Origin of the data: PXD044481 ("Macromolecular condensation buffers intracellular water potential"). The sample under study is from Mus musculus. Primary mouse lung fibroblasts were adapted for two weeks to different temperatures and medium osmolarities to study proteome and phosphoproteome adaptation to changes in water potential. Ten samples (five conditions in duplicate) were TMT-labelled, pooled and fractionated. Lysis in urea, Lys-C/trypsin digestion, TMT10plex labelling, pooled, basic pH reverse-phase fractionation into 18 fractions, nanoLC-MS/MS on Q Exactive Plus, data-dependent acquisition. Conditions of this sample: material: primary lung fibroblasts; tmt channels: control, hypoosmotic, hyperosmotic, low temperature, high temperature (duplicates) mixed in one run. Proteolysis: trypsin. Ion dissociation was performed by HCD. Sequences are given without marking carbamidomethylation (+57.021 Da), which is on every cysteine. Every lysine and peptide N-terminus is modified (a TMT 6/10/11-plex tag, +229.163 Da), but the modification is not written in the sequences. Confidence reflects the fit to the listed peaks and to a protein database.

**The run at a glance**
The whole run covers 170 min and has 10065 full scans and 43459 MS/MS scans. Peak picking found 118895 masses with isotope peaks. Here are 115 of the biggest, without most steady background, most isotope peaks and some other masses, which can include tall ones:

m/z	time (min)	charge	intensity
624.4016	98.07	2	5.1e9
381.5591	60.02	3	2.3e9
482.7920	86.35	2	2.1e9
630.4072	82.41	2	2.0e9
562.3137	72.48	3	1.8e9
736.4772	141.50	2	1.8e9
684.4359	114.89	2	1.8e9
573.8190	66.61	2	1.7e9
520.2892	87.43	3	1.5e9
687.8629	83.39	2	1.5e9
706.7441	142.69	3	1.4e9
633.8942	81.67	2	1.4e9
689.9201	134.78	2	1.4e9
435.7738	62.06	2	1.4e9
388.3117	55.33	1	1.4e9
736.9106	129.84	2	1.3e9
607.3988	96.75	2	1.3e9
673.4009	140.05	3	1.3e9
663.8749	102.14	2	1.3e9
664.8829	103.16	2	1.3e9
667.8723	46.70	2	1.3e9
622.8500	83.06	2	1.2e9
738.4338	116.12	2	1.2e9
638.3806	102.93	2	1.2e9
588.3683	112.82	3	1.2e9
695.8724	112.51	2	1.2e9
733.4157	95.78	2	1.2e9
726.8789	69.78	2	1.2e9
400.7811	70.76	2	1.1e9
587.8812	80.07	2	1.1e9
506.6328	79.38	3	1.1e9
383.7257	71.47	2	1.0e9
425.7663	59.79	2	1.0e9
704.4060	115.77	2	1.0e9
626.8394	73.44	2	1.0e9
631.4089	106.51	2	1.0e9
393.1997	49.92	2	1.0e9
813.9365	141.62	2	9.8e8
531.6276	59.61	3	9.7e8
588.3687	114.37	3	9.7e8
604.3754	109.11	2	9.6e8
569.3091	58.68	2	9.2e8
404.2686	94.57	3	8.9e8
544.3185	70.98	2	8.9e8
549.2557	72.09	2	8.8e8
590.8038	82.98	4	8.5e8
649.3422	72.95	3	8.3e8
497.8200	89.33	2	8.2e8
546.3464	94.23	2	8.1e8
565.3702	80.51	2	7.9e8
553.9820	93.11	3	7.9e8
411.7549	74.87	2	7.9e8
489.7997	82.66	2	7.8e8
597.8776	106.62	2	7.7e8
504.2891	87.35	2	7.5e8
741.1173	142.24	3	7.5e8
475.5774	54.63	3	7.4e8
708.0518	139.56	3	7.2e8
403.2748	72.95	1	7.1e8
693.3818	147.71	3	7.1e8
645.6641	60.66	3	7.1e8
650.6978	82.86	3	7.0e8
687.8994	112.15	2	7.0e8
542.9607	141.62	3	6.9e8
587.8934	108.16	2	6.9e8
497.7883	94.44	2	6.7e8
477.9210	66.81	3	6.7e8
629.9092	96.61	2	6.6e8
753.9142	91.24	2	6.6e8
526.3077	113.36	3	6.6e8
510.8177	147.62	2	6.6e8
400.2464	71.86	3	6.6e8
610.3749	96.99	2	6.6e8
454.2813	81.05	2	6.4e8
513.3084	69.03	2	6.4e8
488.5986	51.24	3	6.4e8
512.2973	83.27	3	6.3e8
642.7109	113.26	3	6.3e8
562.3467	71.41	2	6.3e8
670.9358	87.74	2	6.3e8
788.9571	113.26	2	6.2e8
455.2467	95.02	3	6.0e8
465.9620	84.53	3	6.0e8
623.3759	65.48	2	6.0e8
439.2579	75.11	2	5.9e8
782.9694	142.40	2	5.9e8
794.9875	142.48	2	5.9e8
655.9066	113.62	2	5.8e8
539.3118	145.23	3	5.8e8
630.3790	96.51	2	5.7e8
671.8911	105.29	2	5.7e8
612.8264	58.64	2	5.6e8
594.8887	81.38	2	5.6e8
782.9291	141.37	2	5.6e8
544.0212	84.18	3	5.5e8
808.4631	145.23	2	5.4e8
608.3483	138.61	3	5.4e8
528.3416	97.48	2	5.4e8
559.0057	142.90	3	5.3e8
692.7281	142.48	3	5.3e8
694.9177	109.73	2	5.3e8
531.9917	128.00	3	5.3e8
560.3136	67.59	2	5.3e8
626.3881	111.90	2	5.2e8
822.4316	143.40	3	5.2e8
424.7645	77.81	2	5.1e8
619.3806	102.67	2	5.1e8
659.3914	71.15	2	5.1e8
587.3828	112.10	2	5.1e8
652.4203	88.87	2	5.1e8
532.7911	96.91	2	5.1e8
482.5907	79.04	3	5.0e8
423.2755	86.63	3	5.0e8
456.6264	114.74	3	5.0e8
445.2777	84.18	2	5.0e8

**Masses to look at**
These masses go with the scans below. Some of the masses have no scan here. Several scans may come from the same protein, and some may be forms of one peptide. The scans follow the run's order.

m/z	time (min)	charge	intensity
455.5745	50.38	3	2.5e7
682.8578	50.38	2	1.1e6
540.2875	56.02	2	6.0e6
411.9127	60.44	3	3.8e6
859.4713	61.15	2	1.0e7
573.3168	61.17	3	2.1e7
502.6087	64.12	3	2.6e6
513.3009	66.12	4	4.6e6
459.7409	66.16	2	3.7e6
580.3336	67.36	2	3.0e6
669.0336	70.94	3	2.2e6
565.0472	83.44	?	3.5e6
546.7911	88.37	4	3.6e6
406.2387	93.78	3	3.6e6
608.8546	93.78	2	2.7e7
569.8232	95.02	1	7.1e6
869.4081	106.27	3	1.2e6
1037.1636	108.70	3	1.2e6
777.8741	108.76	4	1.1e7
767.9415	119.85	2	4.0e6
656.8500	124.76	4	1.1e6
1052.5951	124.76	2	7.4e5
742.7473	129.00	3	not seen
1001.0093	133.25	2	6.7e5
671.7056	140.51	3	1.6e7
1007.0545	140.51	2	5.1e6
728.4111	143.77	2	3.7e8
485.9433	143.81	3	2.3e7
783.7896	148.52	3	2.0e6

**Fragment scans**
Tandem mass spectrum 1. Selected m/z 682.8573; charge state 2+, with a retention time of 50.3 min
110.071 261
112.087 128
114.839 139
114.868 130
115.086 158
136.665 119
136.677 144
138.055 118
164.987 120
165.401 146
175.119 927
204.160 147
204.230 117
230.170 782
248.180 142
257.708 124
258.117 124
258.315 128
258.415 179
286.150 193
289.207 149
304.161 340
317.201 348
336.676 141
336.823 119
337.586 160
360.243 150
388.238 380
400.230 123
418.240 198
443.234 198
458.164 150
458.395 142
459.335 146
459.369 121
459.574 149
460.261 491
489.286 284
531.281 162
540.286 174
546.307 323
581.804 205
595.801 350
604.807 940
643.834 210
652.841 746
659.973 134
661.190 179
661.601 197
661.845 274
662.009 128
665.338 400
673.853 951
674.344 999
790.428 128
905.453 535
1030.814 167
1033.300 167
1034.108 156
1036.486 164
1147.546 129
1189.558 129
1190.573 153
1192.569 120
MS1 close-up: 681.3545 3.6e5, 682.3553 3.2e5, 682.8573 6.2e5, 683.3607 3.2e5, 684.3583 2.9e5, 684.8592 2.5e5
Peptide candidates: {"SATGPFDRER": "almost certain"}
Source protein: Tropomodulin-3 (Tmod3, Q9JHJ0)
Interpreted peaks: 112.087 (imm. R-NH3), 175.119 (y1), 230.170 (whole tag), 286.150 (y2-H2O), 289.207 (a1), 304.161 (y2), 317.201 (b1), 360.243 (a2), 388.238 (b2), 443.234 (y3-NH3), 460.261 (y3), 489.286 (b3), 531.281 (b8(2+)), 546.307 (b4), 595.801 (b9(2+)), 673.853 (prec-H2O(2+)), 674.344 (prec-NH3(2+)), 790.428 (b6), 905.453 (b7)

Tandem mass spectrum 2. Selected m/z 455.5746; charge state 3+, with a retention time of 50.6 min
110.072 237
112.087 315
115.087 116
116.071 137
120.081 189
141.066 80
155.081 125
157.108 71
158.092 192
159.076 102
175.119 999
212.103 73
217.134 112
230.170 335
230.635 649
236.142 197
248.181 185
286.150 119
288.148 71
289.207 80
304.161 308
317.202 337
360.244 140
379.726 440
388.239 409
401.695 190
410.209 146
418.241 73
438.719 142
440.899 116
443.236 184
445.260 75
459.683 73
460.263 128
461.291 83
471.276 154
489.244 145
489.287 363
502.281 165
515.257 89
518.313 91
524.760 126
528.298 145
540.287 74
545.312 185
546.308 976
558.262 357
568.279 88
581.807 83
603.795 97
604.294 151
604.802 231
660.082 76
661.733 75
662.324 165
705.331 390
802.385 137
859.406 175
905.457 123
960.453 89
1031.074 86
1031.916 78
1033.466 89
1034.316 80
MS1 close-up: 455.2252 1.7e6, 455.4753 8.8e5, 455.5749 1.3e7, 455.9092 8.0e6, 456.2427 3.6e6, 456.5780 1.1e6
The same neutral mass as scan 1, at another charge and at about the same time. The peaks in common include scan 1's b1, b2, b3, b4, b7, y1, y2 and y3.
Peptide candidates: {"SATGPFDRER": "almost certain"}
Source protein: Tropomodulin-3 (Tmod3, Q9JHJ0)
Interpreted peaks: 112.087 (imm. R-NH3), 120.081 (imm. F), 141.066 (internal TG-H2O), 155.081 (internal GP), 157.108 (y1-H2O), 158.092 (y1-NH3), 159.076 (internal TG), 175.119 (y1), 230.170 (whole tag), 230.635 (y3(2+)), 286.150 (y2-H2O), 288.148 (y4(2+)), 289.207 (a1), 304.161 (y2), 317.202 (b1), 360.244 (a2), 388.239 (b2), 401.695 (y6-NH3(2+)), 410.209 (y6(2+)), 438.719 (y7(2+)), 443.236 (y3-NH3), 460.263 (y3), 461.291 (a3), 471.276 (b3-H2O), 489.244 (y8(2+)), 489.287 (b3), 518.313 (a4), 524.760 (y9(2+)), 528.298 (b4-H2O), 546.308 (b4), 558.262 (y4-NH3), 705.331 (y5-NH3), 802.385 (y6-NH3), 859.406 (y7-NH3), 905.457 (b7), 960.453 (y8-NH3)

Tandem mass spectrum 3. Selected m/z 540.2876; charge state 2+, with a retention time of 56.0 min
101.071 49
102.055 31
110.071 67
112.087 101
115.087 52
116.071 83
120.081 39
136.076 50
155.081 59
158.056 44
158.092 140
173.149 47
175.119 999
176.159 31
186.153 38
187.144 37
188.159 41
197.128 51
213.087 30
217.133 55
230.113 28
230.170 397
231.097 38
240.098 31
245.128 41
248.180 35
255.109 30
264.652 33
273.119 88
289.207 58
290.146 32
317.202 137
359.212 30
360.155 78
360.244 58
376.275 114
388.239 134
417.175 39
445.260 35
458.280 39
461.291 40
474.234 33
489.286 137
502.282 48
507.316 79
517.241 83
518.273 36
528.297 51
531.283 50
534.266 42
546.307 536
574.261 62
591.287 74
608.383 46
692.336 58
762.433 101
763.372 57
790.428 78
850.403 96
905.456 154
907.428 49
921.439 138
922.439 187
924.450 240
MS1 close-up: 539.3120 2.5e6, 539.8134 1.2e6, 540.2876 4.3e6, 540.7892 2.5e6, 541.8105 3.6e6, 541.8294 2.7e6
Relative to scan 1, the neutral mass is about 285.14 Da lighter. Shared peaks include scan 1's b1, b2, b3, b4, b6, b7 and y1.
Peptide candidates: {"SATGPFDR": "almost certain"}
Source protein: Tropomodulin-3 (Tmod3, Q9JHJ0)
Interpreted peaks: 112.087 (imm. R-NH3), 120.081 (imm. F), 155.081 (internal GP), 158.092 (y1-NH3), 175.119 (y1), 217.133 (internal PF-CO), 230.113 (internal ATG), 230.170 (whole tag), 245.128 (internal PF), 273.119 (y2-NH3), 289.207 (a1), 290.146 (y2), 317.202 (b1), 360.155 (internal PFD), 360.244 (a2), 388.239 (b2), 417.175 (internal GPFD), 461.291 (a3), 489.286 (b3), 517.241 (y4-NH3), 528.297 (b4-H2O), 531.283 (prec-H2O(2+)), 534.266 (y4), 546.307 (b4), 574.261 (y5-NH3), 591.287 (y5), 692.336 (y6), 762.433 (a6), 763.372 (y7), 790.428 (b6), 905.456 (b7)

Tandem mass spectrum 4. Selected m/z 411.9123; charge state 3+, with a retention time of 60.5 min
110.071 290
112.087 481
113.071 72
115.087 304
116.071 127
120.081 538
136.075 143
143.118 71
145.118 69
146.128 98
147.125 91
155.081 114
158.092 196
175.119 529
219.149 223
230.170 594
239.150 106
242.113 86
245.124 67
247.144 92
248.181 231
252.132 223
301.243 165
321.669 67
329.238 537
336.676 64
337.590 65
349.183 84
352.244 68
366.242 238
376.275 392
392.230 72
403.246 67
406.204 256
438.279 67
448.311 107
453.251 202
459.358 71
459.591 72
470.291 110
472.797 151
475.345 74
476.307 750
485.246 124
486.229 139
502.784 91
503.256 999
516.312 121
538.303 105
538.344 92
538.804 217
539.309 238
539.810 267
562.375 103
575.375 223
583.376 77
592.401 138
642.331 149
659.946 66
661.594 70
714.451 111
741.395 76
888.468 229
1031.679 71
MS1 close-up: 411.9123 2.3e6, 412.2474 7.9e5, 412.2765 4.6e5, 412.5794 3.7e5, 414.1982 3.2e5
Peptide candidates: {"VFVRPGSSR": "almost certain"}
Source protein: YLP motif-containing protein 1 (Ylpm1, D3YWX2)
Interpreted peaks: 112.087 (imm. R-NH3), 120.081 (imm. F), 155.081 (internal PG), 158.092 (y1-NH3), 175.119 (y1), 219.149 (internal FV-CO), 230.170 (whole tag), 242.113 (internal PGS), 245.124 (y2-NH3), 247.144 (internal FV), 252.132 (y5(2+)), 301.243 (a1), 321.669 (y6-NH3(2+)), 329.238 (b1), 349.183 (y3), 366.242 (b4(2+)), 403.246 (internal FVR), 406.204 (y4), 448.311 (a2), 453.251 (y8(2+)), 476.307 (b2), 485.246 (y5-H2O), 486.229 (y5-NH3), 503.256 (y5), 575.375 (b3), 642.331 (y6-NH3), 714.451 (b4-NH3), 741.395 (y7-NH3), 888.468 (y8-NH3)

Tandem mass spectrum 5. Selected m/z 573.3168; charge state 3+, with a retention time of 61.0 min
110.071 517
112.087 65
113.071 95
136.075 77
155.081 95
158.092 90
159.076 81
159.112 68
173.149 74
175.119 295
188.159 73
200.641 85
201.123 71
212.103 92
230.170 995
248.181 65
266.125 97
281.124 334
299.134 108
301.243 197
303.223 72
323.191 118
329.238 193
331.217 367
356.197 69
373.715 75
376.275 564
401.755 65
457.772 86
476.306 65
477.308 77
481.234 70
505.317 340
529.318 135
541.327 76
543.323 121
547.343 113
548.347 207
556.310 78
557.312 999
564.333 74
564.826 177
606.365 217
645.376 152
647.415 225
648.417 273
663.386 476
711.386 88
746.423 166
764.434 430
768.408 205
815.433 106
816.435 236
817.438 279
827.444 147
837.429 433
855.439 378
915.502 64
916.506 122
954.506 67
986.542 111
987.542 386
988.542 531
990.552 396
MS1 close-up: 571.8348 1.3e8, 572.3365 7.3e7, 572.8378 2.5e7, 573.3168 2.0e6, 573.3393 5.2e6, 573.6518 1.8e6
Peptide candidates: {"TPEPGGSVTGTEK": "almost certain"}
Source protein: Protein FAM210B, mitochondrial (Fam210b, Q9D8B6)
Interpreted peaks: 212.103 (internal PGG), 230.170 (whole tag), 299.134 (internal PGGS), 303.223 (a1), 323.191 (y4-H2O(2+)), 331.217 (b1), 373.715 (y5-H2O(2+)), 376.275 (y1), 505.317 (y2), 529.318 (a3), 557.312 (b3), 606.365 (y3), 645.376 (y4-H2O), 663.386 (y4), 711.386 (b5), 746.423 (y5-H2O), 764.434 (y5), 768.408 (b6), 827.444 (a7), 837.429 (b7-H2O), 855.439 (b7), 954.506 (b8)

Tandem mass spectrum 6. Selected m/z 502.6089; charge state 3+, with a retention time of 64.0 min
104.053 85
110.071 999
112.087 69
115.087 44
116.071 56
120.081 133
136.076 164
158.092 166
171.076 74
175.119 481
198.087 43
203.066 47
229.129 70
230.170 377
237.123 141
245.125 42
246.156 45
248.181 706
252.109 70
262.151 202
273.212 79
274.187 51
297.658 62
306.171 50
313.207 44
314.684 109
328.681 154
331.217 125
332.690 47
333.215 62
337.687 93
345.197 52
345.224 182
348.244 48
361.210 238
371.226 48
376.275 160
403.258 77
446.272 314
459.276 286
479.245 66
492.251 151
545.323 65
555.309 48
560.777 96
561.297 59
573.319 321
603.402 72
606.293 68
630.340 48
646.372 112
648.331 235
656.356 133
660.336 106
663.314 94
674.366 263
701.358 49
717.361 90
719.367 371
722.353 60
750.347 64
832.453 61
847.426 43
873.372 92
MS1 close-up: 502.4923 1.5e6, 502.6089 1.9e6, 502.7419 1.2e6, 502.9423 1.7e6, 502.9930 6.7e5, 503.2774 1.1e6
Peptide candidates: {"TQNTLASDSLAR": "almost certain"}
Source protein: AP2 associated kinase 1 (Aak1, A0A571BEI2)
Interpreted peaks: 112.087 (imm. R-NH3), 158.092 (y1-NH3), 175.119 (y1), 229.129 (y2-NH3), 230.170 (whole tag), 246.156 (y2), 331.217 (b1), 446.272 (y4), 459.276 (b2), 545.323 (a3), 555.309 (b3-H2O), 561.297 (y5), 573.319 (b3), 646.372 (a4), 648.331 (y6), 656.356 (b4-H2O), 674.366 (b4), 701.358 (y7-H2O), 719.367 (y7), 832.453 (y8)

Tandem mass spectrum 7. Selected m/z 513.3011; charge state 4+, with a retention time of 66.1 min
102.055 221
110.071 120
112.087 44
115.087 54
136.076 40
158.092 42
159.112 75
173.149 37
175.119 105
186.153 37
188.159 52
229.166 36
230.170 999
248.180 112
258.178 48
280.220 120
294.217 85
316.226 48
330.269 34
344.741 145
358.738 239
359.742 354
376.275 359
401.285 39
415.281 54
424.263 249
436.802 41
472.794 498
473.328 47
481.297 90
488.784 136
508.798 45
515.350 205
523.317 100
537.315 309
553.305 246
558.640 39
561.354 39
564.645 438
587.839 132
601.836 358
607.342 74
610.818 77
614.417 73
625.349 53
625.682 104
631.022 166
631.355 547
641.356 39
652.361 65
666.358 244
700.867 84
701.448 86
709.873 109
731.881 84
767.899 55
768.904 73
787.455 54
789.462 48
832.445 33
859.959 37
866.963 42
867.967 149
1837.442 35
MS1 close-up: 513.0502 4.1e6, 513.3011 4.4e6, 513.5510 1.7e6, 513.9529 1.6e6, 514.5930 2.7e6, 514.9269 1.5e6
Peptide candidates: {"KELDEEESVRK as its M+1 isotope": "almost certain"}
Source protein: KIF-binding protein (Kifbp, Q6ZPU9)
Interpreted peaks: 102.055 (imm. E), 112.087 (imm. R-NH3), 230.170 (whole tag), 258.178 (y2-NH3(2+)), 294.217 (b1(2+)), 316.226 (y3(2+)), 358.738 (b2(2+)), 359.742 (y4(2+)), 376.275 (y1), 415.281 (b3(2+)), 424.263 (y5(2+)), 472.794 (b4(2+)), 488.784 (y6(2+)), 508.798 (prec-NH3(4+)), 515.350 (y2-NH3), 537.315 (b5(2+)), 553.305 (y7(2+)), 558.640 (b10(3+)), 601.836 (b6(2+)), 610.818 (y8(2+)), 614.417 (y3-NH3), 666.358 (b7(2+)), 700.867 (b8-H2O(2+)), 701.448 (y4-NH3), 709.873 (b8(2+)), 731.881 (y10(2+))

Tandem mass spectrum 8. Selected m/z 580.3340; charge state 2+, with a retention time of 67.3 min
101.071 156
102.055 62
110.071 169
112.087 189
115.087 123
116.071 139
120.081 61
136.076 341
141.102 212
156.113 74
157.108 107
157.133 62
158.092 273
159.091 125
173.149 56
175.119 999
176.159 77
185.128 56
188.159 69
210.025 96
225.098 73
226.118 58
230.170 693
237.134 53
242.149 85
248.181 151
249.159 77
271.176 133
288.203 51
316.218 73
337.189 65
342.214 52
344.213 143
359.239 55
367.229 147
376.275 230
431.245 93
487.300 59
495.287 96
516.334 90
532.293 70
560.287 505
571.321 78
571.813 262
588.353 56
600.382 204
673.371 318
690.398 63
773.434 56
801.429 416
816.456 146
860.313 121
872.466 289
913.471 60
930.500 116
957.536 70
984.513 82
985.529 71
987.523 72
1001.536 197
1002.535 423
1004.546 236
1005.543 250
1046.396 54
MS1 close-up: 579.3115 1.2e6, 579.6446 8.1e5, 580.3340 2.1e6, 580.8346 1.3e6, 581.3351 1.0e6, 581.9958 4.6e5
Peptide candidates: {"NSELQALR": "almost certain"}
Source protein: Myomegalin (Pde4dip, Q80YT7)
Interpreted peaks: 101.071 (imm. Q), 102.055 (imm. E), 112.087 (imm. R-NH3), 157.108 (y1-H2O), 157.133 (internal AL-CO), 158.092 (y1-NH3), 175.119 (y1), 185.128 (internal AL), 230.170 (whole tag), 242.149 (internal LQ), 271.176 (y2-NH3), 288.203 (y2), 316.218 (a1), 342.214 (y3-NH3), 344.213 (b1), 359.239 (y3), 431.245 (b2), 487.300 (y4), 532.293 (a3), 560.287 (b3), 600.382 (y5), 673.371 (b4), 773.434 (a5), 801.429 (b5), 816.456 (y7), 872.466 (b6)

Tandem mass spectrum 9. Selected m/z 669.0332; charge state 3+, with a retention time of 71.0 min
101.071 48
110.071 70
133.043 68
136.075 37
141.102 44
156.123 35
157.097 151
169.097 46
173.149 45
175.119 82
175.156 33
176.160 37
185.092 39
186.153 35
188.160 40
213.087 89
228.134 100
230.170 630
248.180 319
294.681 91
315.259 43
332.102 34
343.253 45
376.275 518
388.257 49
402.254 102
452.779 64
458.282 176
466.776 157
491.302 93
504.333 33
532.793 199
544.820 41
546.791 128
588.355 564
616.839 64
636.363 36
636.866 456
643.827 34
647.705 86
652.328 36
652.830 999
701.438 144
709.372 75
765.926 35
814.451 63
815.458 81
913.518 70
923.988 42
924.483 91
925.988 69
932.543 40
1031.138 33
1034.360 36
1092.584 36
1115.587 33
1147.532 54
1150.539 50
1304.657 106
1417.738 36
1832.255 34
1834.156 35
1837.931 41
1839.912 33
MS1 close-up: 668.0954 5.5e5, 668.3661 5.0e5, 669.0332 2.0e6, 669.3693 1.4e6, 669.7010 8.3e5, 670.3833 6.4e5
Peptide candidates: {"SKEECPDIPDK": "almost certain"}
Source protein: DNA polymerase kappa (Polk, Q9QUG2)
Interpreted peaks: 133.043 (imm. C(cam)), 185.092 (internal PD-CO), 213.087 (internal PD), 230.170 (whole tag), 294.681 (y3(2+)), 376.275 (y1), 402.254 (b3(2+)), 466.776 (b4(2+)), 491.302 (y2), 546.791 (b5(2+)), 588.355 (y3), 643.827 (b7-H2O(2+)), 652.830 (b7(2+)), 701.438 (y4), 709.372 (b8(2+)), 913.518 (y6), 932.543 (b4), 1092.584 (b5), 1304.657 (b7), 1417.738 (b8)

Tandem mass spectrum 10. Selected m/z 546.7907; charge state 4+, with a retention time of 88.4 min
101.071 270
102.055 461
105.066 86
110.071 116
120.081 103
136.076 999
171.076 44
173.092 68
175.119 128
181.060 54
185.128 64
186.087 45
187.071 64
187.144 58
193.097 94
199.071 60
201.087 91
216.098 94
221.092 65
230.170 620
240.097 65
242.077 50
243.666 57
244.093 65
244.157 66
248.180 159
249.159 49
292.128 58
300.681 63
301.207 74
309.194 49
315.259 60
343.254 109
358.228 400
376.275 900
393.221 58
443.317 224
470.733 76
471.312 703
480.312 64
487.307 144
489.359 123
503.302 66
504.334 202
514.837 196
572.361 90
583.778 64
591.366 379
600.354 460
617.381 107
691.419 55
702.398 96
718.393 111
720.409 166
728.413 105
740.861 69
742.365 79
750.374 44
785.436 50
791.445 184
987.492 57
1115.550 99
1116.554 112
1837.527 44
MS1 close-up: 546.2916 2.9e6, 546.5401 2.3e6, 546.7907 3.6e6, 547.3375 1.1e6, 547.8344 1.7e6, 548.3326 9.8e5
Peptide candidates: {"AGLEQGSDAGYLAESQK as its M+2 isotope": "almost certain"}
Source protein: Trifunctional enzyme subunit alpha, mitochondrial (Hadha, Q8BMS1)
Interpreted peaks: 101.071 (imm. Q), 102.055 (imm. E), 136.076 (imm. Y), 173.092 (internal AE-CO), 185.128 (internal LA), 186.087 (internal QG), 187.071 (internal DA), 193.097 (internal GY-CO), 201.087 (internal AE), 216.098 (internal SQ), 221.092 (internal GY), 230.170 (whole tag), 244.093 (internal DAG), 244.157 (y2-NH3(2+)), 292.128 (internal AGY), 301.207 (b1), 358.228 (b2), 376.275 (y1), 443.317 (a3), 471.312 (b3), 487.307 (y2-NH3), 504.334 (y2), 572.361 (a4), 591.366 (y3), 600.354 (b4), 702.398 (y4-H2O), 720.409 (y4), 728.413 (b5), 785.436 (b6), 791.445 (y5), 987.492 (b8), 1115.550 (b10), 1116.554 (b10+i)

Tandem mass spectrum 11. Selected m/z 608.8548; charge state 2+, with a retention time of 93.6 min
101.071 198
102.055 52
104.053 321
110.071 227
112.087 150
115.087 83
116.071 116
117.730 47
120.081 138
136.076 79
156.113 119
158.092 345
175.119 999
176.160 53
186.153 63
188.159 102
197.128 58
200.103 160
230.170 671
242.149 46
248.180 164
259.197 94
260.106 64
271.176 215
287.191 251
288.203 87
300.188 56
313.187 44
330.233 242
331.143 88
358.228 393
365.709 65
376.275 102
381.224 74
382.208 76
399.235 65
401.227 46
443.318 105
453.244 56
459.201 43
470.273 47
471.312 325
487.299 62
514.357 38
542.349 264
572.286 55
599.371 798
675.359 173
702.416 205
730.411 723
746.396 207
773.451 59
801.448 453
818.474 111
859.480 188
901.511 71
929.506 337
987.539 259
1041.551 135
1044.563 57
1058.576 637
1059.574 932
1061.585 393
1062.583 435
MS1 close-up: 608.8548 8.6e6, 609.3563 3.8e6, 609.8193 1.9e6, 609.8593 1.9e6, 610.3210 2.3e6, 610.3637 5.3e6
Peptide candidates: {"GALAGMAQLR": "almost certain"}
Source protein: Podocan (Podn, Q7TQ62)
Interpreted peaks: 101.071 (imm. Q), 104.053 (imm. M), 112.087 (imm. R-NH3), 158.092 (y1-NH3), 175.119 (y1), 200.103 (internal AQ), 230.170 (whole tag), 242.149 (internal QL), 259.197 (a1), 260.106 (internal AGM), 271.176 (y2-NH3), 287.191 (b1), 288.203 (y2), 313.187 (internal AQL), 330.233 (a2), 331.143 (internal MAQ), 358.228 (b2), 399.235 (y3-NH3), 443.318 (a3), 470.273 (y4-NH3), 471.312 (b3), 487.299 (y4), 514.357 (a4), 542.349 (b4), 599.371 (b5), 675.359 (y6), 702.416 (a6), 730.411 (b6), 746.396 (y7), 773.451 (a7), 801.448 (b7), 859.480 (y8), 901.511 (a8), 929.506 (b8)

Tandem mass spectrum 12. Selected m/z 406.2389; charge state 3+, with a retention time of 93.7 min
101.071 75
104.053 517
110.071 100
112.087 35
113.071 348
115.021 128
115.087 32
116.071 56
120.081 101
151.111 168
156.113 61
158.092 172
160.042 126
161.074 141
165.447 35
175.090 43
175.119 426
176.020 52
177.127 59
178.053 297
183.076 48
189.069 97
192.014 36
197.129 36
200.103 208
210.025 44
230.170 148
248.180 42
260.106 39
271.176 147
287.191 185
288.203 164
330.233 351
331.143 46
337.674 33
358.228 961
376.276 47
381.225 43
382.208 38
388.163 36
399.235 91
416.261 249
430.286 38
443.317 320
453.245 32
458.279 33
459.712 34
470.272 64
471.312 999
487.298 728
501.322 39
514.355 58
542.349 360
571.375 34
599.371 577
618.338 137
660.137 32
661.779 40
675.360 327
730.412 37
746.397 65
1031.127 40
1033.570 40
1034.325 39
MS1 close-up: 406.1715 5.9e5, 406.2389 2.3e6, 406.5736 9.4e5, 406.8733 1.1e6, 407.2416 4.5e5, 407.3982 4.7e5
Same neutral mass as scan 11, in a different charge state and at about the same time. The peaks in common include that scan's b4, b5, b6, y1, y2, y4, y6 and y7.
Peptide candidates: {"GALAGMAQLR": "almost certain"}
Source protein: Podocan (Podn, Q7TQ62)
Interpreted peaks: 101.071 (imm. Q), 104.053 (imm. M), 112.087 (imm. R-NH3), 158.092 (y1-NH3), 161.074 (internal GM-CO), 175.119 (y1), 189.069 (internal GM), 200.103 (internal AQ), 230.170 (whole tag), 260.106 (internal AGM), 271.176 (y2-NH3), 287.191 (b1), 288.203 (y2), 330.233 (a2), 331.143 (internal MAQ), 358.228 (b2), 388.163 (internal GMAQ), 399.235 (y3-NH3), 416.261 (y3), 443.317 (a3), 470.272 (y4-NH3), 471.312 (b3), 487.298 (y4), 514.355 (a4), 542.349 (b4), 571.375 (a5), 599.371 (b5), 618.338 (y5), 675.360 (y6), 730.412 (b6), 746.397 (y7)

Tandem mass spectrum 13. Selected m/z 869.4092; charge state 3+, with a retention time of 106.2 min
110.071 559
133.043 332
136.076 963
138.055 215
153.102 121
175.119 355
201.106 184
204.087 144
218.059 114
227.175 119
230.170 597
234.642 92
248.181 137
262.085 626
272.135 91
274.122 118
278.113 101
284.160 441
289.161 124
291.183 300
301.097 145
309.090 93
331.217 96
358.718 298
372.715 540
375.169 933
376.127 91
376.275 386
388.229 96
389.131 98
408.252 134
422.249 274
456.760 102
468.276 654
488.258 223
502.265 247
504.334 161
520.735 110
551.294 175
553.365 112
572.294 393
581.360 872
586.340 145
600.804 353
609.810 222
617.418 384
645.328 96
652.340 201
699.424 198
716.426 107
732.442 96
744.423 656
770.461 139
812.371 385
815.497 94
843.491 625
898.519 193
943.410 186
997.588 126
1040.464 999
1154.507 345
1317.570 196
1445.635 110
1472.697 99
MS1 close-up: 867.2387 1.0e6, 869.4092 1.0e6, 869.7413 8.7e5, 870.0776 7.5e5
Peptide candidates: {"THLYVCGTGAYNPMCTYVNR": "almost certain"}
Source protein: Semaphorin-3F (Sema3f, O88632)
Interpreted peaks: 110.071 (imm. H), 133.043 (imm. C(cam)), 136.076 (imm. Y), 175.119 (y1), 218.059 (internal CG), 230.170 (whole tag), 234.642 (b2(2+)), 262.085 (internal CT), 272.135 (y2-NH3), 278.113 (internal YN), 289.161 (y2), 291.183 (b3(2+)), 331.217 (b1), 372.715 (b4(2+)), 376.127 (internal CGTG), 388.229 (y3), 389.131 (internal PMC), 422.249 (b5(2+)), 468.276 (b2), 502.265 (b6(2+)), 520.735 (y8(2+)), 551.294 (y4), 553.365 (a3), 572.294 (b8-H2O(2+)), 581.360 (b3), 600.804 (b9-H2O(2+)), 609.810 (b9(2+)), 645.328 (b10(2+)), 652.340 (y5), 716.426 (a4), 744.423 (b4), 812.371 (y6), 815.497 (a5), 843.491 (b5), 943.410 (y7), 1040.464 (y8), 1154.507 (y9), 1317.570 (y10), 1445.635 (y12)

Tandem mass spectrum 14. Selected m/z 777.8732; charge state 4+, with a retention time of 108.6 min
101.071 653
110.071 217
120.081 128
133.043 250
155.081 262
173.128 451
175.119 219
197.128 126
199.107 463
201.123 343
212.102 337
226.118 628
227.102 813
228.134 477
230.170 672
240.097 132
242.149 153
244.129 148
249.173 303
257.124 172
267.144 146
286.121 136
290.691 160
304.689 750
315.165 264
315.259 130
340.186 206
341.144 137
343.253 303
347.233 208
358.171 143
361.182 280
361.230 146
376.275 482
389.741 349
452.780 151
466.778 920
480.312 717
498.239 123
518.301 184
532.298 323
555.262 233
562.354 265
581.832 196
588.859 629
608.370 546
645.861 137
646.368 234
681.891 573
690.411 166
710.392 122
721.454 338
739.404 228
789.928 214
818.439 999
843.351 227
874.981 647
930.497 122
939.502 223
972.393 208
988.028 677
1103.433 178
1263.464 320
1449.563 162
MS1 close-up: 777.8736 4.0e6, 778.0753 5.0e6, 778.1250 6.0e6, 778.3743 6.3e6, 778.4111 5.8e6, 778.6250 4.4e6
Peptide candidates: {"IHQIGPGMVQQIQSVCMECQGHGER": "almost certain"}
Source protein: DnaJ homolog subfamily A member 1 (Dnaja1, P63037)
Interpreted peaks: 101.071 (imm. Q), 110.071 (imm. H), 133.043 (imm. C(cam)), 175.119 (y1), 212.102 (internal GPG), 230.170 (whole tag), 286.121 (internal PGM), 304.689 (b3(2+)), 315.165 (internal QSV), 315.259 (a1), 343.253 (b1), 361.182 (y3), 361.230 (b4(2+)), 389.741 (b5(2+)), 466.778 (b7(2+)), 480.312 (b2), 498.239 (y4), 532.298 (b8(2+)), 555.262 (y5), 581.832 (b9(2+)), 608.370 (b3), 645.861 (b10(2+)), 721.454 (b4), 843.351 (y7), 972.393 (y8), 1103.433 (y9), 1263.464 (y10), 1449.563 (y12)

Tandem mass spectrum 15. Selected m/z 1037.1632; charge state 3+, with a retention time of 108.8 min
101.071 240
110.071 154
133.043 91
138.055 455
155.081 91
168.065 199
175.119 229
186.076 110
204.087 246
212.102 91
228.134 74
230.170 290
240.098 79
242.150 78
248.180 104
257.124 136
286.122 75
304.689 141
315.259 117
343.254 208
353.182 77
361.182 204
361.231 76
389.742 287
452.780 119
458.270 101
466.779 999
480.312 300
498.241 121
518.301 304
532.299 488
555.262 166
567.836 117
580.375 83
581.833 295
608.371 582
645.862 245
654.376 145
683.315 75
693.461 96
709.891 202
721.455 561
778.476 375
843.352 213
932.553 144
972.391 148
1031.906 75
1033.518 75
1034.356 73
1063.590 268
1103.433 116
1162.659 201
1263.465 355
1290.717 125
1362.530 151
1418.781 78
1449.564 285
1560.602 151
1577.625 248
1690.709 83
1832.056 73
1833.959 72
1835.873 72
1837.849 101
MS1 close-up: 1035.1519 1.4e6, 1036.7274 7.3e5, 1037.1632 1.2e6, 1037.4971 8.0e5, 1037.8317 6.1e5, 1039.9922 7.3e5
Peptide candidates: {"IHQIGPGMVQQIQSVCMECQGHGER as its M+1 isotope": "almost certain"}
Source protein: DnaJ homolog subfamily A member 1 (Dnaja1, P63037)
Interpreted peaks: 101.071 (imm. Q), 110.071 (imm. H), 133.043 (imm. C(cam)), 155.081 (internal GP), 175.119 (y1), 212.102 (internal GPG), 228.134 (internal VQ), 230.170 (whole tag), 242.150 (internal QI), 257.124 (internal QQ), 286.122 (internal PGM), 304.689 (b3(2+)), 315.259 (a1), 343.254 (b1), 361.182 (y3), 361.231 (b4(2+)), 389.742 (b5(2+)), 458.270 (b7-NH3(2+)), 466.779 (b7(2+)), 480.312 (b2), 498.241 (y4), 532.299 (b8(2+)), 555.262 (y5), 580.375 (a3), 581.833 (b9(2+)), 608.371 (b3), 645.862 (b10(2+)), 683.315 (y6), 693.461 (a4), 709.891 (b11(2+)), 721.455 (b4), 778.476 (b5), 843.352 (y7), 932.553 (b7), 972.391 (y8), 1063.590 (b8), 1103.433 (y9), 1162.659 (b9), 1263.465 (y10), 1290.717 (b10), 1362.530 (y11), 1418.781 (b11), 1449.564 (y12), 1560.602 (y13-NH3), 1577.625 (y13), 1690.709 (y14)

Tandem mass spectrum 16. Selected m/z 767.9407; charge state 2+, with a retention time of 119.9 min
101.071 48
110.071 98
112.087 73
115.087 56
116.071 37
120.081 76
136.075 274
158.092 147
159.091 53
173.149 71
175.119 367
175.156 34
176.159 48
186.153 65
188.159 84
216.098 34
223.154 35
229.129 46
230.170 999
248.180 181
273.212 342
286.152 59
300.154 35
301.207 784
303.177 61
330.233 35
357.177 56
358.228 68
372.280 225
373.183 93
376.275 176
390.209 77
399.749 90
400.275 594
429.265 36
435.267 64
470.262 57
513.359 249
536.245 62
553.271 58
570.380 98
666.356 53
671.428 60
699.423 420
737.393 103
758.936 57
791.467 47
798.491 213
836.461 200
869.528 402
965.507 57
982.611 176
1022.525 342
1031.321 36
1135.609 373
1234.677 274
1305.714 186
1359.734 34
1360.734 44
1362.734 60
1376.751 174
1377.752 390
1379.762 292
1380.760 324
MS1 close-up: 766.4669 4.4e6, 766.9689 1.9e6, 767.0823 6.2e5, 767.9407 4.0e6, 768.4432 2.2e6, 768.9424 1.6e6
Peptide candidates: {"AVLGEVALYSGAR": "almost certain"}
Source protein: Valine--tRNA ligase (Vars1, Q9Z1Q9)
Interpreted peaks: 112.087 (imm. R-NH3), 136.075 (imm. Y), 158.092 (y1-NH3), 175.119 (y1), 216.098 (internal SGA), 229.129 (y2-NH3), 230.170 (whole tag), 273.212 (a1), 286.152 (y3-NH3), 300.154 (internal LGE), 301.207 (b1), 303.177 (y3), 357.177 (internal GEVA), 372.280 (a2), 373.183 (y4-NH3), 390.209 (y4), 400.275 (b2), 513.359 (b3), 536.245 (y5-NH3), 553.271 (y5), 570.380 (b4), 666.356 (y6), 671.428 (a5), 699.423 (b5), 737.393 (y7), 758.936 (prec-H2O(2+)), 798.491 (b6), 836.461 (y8), 869.528 (b7), 965.507 (y9), 982.611 (b8), 1022.525 (y10), 1135.609 (y11), 1234.677 (y12)

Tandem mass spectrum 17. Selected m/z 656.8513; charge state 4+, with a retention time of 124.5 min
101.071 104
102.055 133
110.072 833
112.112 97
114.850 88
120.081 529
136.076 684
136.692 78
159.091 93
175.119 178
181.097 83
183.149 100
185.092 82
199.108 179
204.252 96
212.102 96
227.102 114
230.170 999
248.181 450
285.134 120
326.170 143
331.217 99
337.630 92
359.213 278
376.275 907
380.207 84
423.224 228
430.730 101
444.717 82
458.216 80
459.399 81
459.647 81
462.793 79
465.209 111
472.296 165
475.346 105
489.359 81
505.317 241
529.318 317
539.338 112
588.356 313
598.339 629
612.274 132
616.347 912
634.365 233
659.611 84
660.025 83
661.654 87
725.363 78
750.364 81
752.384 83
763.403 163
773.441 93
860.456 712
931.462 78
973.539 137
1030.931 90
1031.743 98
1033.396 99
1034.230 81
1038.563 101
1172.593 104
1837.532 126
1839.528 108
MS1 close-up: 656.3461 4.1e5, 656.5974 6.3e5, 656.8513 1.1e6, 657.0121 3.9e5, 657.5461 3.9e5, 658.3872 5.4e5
Peptide candidates: {"EIGSPPLDPTEHFLPEEEK as its M+2 isotope": "almost certain"}
Source protein: KIF-binding protein (Kifbp, Q6ZPU9)
Interpreted peaks: 102.055 (imm. E), 110.072 (imm. H), 120.081 (imm. F), 181.097 (internal PT-H2O), 185.092 (internal SP), 199.108 (internal PT), 227.102 (internal PE), 230.170 (whole tag), 285.134 (internal HF), 326.170 (internal PLD), 331.217 (a1), 359.213 (b1), 376.275 (y1), 423.224 (internal PPLD), 430.730 (y5(2+)), 465.209 (internal PTEH), 472.296 (b2), 505.317 (y2), 529.318 (b3), 588.356 (a4), 598.339 (b4-H2O), 612.274 (internal PTEHF), 616.347 (b4), 634.365 (y3), 725.363 (internal PTEHFL), 763.403 (y4), 860.456 (y5), 973.539 (y6), 1038.563 (b8)

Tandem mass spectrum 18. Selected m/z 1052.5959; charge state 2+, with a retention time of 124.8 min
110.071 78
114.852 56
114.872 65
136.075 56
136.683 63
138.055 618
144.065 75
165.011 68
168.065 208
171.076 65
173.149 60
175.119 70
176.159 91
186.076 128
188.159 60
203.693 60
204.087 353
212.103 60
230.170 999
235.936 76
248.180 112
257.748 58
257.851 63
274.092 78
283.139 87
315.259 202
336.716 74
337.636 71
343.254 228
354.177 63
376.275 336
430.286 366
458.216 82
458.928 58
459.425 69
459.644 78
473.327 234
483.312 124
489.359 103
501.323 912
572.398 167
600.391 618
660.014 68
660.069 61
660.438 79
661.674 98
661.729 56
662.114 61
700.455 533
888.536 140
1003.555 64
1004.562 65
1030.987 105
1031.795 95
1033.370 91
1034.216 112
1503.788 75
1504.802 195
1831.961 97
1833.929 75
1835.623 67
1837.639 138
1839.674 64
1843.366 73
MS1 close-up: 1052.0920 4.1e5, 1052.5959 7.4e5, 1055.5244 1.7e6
Peptide candidates: {"ISAVPANAFDSTPNLK as its M+1 isotope": "almost certain"}
Source protein: Podocan (Podn, Q7TQ62)
Interpreted peaks: 230.170 (whole tag), 283.139 (internal PAN), 315.259 (a1), 343.254 (b1), 354.177 (internal PANA), 376.275 (y1), 430.286 (b2), 473.327 (a3), 483.312 (b3-H2O), 489.359 (y2), 501.323 (b3), 572.398 (a4), 600.391 (b4), 700.455 (y4), 888.536 (y6), 1003.555 (y7), 1004.562 (y7+i), 1503.788 (y12), 1504.802 (y12+i)

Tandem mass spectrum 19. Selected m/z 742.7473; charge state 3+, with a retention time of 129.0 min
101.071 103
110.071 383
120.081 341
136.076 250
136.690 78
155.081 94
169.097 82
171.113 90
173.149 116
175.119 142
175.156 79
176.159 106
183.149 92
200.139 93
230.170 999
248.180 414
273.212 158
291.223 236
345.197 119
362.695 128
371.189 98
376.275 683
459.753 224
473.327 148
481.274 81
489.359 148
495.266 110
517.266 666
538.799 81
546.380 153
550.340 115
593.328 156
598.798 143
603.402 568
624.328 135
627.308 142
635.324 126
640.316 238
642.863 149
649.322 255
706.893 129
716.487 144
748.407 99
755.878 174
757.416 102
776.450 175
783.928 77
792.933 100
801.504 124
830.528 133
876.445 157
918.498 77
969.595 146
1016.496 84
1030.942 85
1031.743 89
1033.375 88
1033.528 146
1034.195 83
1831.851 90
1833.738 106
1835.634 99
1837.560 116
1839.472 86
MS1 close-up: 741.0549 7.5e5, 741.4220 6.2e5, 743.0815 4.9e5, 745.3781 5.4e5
Peptide candidates: {"GRVNFDDYTVNLGGLK": "almost certain"}
Source protein: Glutamine--fructose-6-phosphate aminotransferase [isomerizing] 1 (Gfpt1, P47856)
Interpreted peaks: 120.081 (imm. F), 136.076 (imm. Y), 230.170 (whole tag), 376.275 (y1), 459.753 (b6(2+)), 489.359 (y2), 517.266 (b7(2+)), 546.380 (y3), 598.798 (b8(2+)), 603.402 (y4), 640.316 (b9-H2O(2+)), 649.322 (b9(2+)), 716.487 (y5), 755.878 (b11(2+)), 830.528 (y6), 918.498 (b6), 1016.496 (b7-NH3), 1033.528 (b7)

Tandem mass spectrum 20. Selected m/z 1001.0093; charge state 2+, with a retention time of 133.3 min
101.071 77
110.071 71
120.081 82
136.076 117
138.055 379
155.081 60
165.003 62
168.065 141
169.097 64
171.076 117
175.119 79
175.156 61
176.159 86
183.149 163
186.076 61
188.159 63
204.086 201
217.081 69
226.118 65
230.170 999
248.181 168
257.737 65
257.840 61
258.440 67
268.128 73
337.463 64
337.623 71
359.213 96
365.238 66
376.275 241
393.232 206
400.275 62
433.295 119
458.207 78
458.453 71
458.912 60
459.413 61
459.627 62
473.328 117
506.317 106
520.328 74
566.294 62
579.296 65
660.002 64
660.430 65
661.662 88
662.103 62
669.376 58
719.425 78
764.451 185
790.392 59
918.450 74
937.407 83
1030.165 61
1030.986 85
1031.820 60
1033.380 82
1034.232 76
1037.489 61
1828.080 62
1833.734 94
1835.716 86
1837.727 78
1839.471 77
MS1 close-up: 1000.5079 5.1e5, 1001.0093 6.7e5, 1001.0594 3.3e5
Peptide candidates: {"EGPNYQWMPFSGK as its M+2 isotope": "almost certain"}
Source protein: Semaphorin-3F (Sema3f, O88632)
Interpreted peaks: 101.071 (imm. Q), 120.081 (imm. F), 136.076 (imm. Y), 230.170 (whole tag), 359.213 (b1), 376.275 (y1), 433.295 (y2), 520.328 (y3), 764.451 (y5), 790.392 (b5), 918.450 (b6)

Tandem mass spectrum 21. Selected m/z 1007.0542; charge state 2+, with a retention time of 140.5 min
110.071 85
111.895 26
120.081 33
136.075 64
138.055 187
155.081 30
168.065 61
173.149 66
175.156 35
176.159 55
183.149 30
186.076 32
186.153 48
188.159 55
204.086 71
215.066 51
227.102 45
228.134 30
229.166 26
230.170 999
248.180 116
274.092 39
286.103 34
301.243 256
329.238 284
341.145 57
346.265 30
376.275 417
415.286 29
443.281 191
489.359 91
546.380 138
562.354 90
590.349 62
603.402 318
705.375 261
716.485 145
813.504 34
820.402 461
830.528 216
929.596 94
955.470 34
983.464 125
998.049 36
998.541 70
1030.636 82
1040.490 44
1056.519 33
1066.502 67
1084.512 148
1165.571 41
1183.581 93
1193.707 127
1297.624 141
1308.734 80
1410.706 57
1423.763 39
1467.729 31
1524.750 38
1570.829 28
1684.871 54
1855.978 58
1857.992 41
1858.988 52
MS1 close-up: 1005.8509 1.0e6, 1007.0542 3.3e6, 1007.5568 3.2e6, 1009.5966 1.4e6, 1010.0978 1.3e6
Against scan 19, the neutral mass is about 213.13 Da lighter. Shared peaks include scan 19's y1, y2, y3, y4, y5 and y6. Moved by the same mass: scan 19's b6 to 705.375 (b4 here), b7 to 820.402 (b5 here).
Peptide candidates: {"VNFDDYTVNLGGLK": "almost certain"}
Source protein: Glutamine--fructose-6-phosphate aminotransferase [isomerizing] 1 (Gfpt1, P47856)
Interpreted peaks: 120.081 (imm. F), 136.075 (imm. Y), 228.134 (internal NL), 230.170 (whole tag), 301.243 (a1), 329.238 (b1), 376.275 (y1), 415.286 (a2), 443.281 (b2), 489.359 (y2), 546.380 (y3), 562.354 (a3), 590.349 (b3), 603.402 (y4), 705.375 (b4), 716.485 (y5), 813.504 (y6-NH3), 820.402 (b5), 830.528 (y6), 929.596 (y7), 955.470 (a6), 983.464 (b6), 998.049 (prec-H2O(2+)), 998.541 (prec-NH3(2+)), 1030.636 (y8), 1056.519 (a7), 1066.502 (b7-H2O), 1084.512 (b7), 1165.571 (b8-H2O), 1183.581 (b8), 1193.707 (y9), 1297.624 (b9), 1308.734 (y10), 1410.706 (b10), 1423.763 (y11), 1467.729 (b11), 1524.750 (b12), 1570.829 (y12), 1684.871 (y13)

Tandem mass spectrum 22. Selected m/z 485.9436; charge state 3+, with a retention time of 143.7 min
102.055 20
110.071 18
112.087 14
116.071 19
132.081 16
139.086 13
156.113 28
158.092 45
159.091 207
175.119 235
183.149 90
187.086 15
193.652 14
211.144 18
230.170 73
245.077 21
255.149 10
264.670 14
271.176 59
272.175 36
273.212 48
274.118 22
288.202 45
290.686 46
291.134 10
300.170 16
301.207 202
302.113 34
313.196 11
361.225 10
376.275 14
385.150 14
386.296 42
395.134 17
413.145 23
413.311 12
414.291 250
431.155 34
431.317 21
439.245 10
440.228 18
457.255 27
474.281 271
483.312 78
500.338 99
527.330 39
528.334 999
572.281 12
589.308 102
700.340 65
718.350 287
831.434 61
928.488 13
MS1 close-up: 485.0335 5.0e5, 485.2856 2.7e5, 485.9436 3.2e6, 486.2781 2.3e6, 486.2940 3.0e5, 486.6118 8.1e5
Peptide candidates: {"ALNPLEDWLR": "almost certain"}
Source protein: Valine--tRNA ligase (Vars1, Q9Z1Q9)
Interpreted peaks: 102.055 (imm. E), 112.087 (imm. R-NH3), 158.092 (y1-NH3), 159.091 (imm. W), 175.119 (y1), 183.149 (internal PL-CO), 211.144 (internal PL), 230.170 (whole tag), 245.077 (internal ED), 271.176 (y2-NH3), 272.175 (internal WL-CO), 273.212 (a1), 274.118 (internal DW-CO), 288.202 (y2), 300.170 (internal WL), 301.207 (b1), 302.113 (internal DW), 386.296 (a2), 413.145 (internal EDW-H2O), 414.291 (b2), 431.155 (internal EDW), 457.255 (y3-NH3), 474.281 (y3), 500.338 (a3), 528.334 (b3), 572.281 (y4-NH3), 589.308 (y4), 700.340 (y5-H2O), 718.350 (y5), 831.434 (y6), 928.488 (y7)

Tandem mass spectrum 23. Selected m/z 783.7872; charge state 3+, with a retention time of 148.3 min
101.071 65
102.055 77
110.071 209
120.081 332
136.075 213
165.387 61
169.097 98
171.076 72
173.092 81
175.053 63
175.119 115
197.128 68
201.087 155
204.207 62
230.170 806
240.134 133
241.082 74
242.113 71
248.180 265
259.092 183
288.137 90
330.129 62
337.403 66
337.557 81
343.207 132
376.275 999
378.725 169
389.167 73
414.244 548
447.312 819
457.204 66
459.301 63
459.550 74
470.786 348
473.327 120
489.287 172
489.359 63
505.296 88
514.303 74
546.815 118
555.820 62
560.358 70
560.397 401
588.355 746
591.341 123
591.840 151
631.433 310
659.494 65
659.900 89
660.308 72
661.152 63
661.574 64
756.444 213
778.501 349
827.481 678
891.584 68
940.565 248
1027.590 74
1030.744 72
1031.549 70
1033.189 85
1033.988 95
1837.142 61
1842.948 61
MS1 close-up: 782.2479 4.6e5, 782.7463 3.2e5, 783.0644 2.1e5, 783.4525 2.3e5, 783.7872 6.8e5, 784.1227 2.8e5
Peptide candidates: {"ASTVPAAISTAEEIFAIAK as its M+1 isotope": "almost certain"}
Source protein: DNA polymerase kappa (Polk, Q9QUG2)
Interpreted peaks: 102.055 (imm. E), 120.081 (imm. F), 169.097 (internal PA), 173.092 (internal TA), 197.128 (internal VP), 201.087 (internal AE), 230.170 (whole tag), 240.134 (internal PAA), 241.082 (internal EE-H2O), 259.092 (internal EE), 330.129 (internal AEE), 376.275 (y1), 389.167 (internal STAE), 447.312 (y2), 489.287 (b3), 560.358 (a4), 560.397 (y3), 588.355 (b4), 631.433 (y4), 756.444 (b6), 778.501 (y5), 827.481 (b7), 891.584 (y6), 940.565 (b8), 1027.590 (b9)

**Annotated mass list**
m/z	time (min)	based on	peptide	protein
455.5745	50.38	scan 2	SATGPFDRER	Tmod3
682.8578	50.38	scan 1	SATGPFDRER	Tmod3
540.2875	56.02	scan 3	SATGPFDR	Tmod3
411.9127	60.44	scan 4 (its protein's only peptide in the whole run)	VFVRPGSSR	Ylpm1 (rests on one peptide)
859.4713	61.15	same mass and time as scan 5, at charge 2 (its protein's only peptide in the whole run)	TPEPGGSVTGTEK	Fam210b (rests on one peptide)
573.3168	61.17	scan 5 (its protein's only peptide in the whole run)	TPEPGGSVTGTEK	Fam210b (rests on one peptide)
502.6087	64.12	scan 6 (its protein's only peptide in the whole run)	TQNTLASDSLAR	Aak1 (rests on one peptide)
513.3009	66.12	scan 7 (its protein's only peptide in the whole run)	KELDEEESVRK as its M+1 isotope	Kifbp (rests on one peptide)
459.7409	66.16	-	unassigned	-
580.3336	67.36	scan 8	NSELQALR	Pde4dip
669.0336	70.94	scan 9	SKEECPDIPDK	Polk
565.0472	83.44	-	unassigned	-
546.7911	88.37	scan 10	AGLEQGSDAGYLAESQK as its M+2 isotope	Hadha
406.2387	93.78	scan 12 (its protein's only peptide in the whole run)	GALAGMAQLR	Podn (rests on one peptide)
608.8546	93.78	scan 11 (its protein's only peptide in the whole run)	GALAGMAQLR	Podn (rests on one peptide)
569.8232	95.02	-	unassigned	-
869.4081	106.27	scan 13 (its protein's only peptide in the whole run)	THLYVCGTGAYNPMCTYVNR	Sema3f (rests on one peptide)
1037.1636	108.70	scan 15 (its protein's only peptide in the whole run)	IHQIGPGMVQQIQSVCMECQGHGER as its M+1 isotope	Dnaja1 (rests on one peptide)
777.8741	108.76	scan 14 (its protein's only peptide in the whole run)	IHQIGPGMVQQIQSVCMECQGHGER	Dnaja1 (rests on one peptide)
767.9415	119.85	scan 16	AVLGEVALYSGAR	Vars1
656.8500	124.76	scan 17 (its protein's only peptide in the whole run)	EIGSPPLDPTEHFLPEEEK as its M+2 isotope	Kifbp (rests on one peptide)
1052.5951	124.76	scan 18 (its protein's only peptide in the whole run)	ISAVPANAFDSTPNLK as its M+1 isotope	Podn (rests on one peptide)
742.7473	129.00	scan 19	GRVNFDDYTVNLGGLK	Gfpt1
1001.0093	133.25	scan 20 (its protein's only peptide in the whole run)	EGPNYQWMPFSGK as its M+2 isotope	Sema3f (rests on one peptide)
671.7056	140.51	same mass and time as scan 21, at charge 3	VNFDDYTVNLGGLK	Gfpt1
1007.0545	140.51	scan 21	VNFDDYTVNLGGLK	Gfpt1
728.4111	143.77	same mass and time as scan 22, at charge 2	ALNPLEDWLR	Vars1
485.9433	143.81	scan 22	ALNPLEDWLR	Vars1
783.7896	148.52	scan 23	ASTVPAAISTAEEIFAIAK as its M+1 isotope	Polk

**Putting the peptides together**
- Scans 1, 2 and 3: 2 peptides of Tropomodulin-3 (Tmod3, Q9JHJ0). These scans cover residues 59-68 of its 352 residues.
- Scans 7 and 17: 2 peptides of KIF-binding protein (Kifbp, Q6ZPU9). These scans cover residues 171-189 and 346-356 of its 617 residues.
- Scans 9 and 23: 2 peptides of DNA polymerase kappa (Polk, Q9QUG2). These scans cover residues 470-488 and 719-729 of its 852 residues.
- Scans 11, 12 and 18: 2 peptides of Podocan (Podn, Q7TQ62). These scans cover residues 470-479 and 535-550 of its 611 residues.
- Scans 13 and 20: 2 peptides of Semaphorin-3F (Sema3f, O88632). These scans cover residues 128-147 and 391-403 of its 785 residues.
- Scans 16 and 22: 2 peptides of Valine--tRNA ligase (Vars1, Q9Z1Q9). These scans cover residues 138-147 and 202-214 of its 1263 residues.
- Scans 19 and 21: 2 peptides of Glutamine--fructose-6-phosphate aminotransferase [isomerizing] 1 (Gfpt1, P47856). These scans cover residues 358-373 of its 697 residues.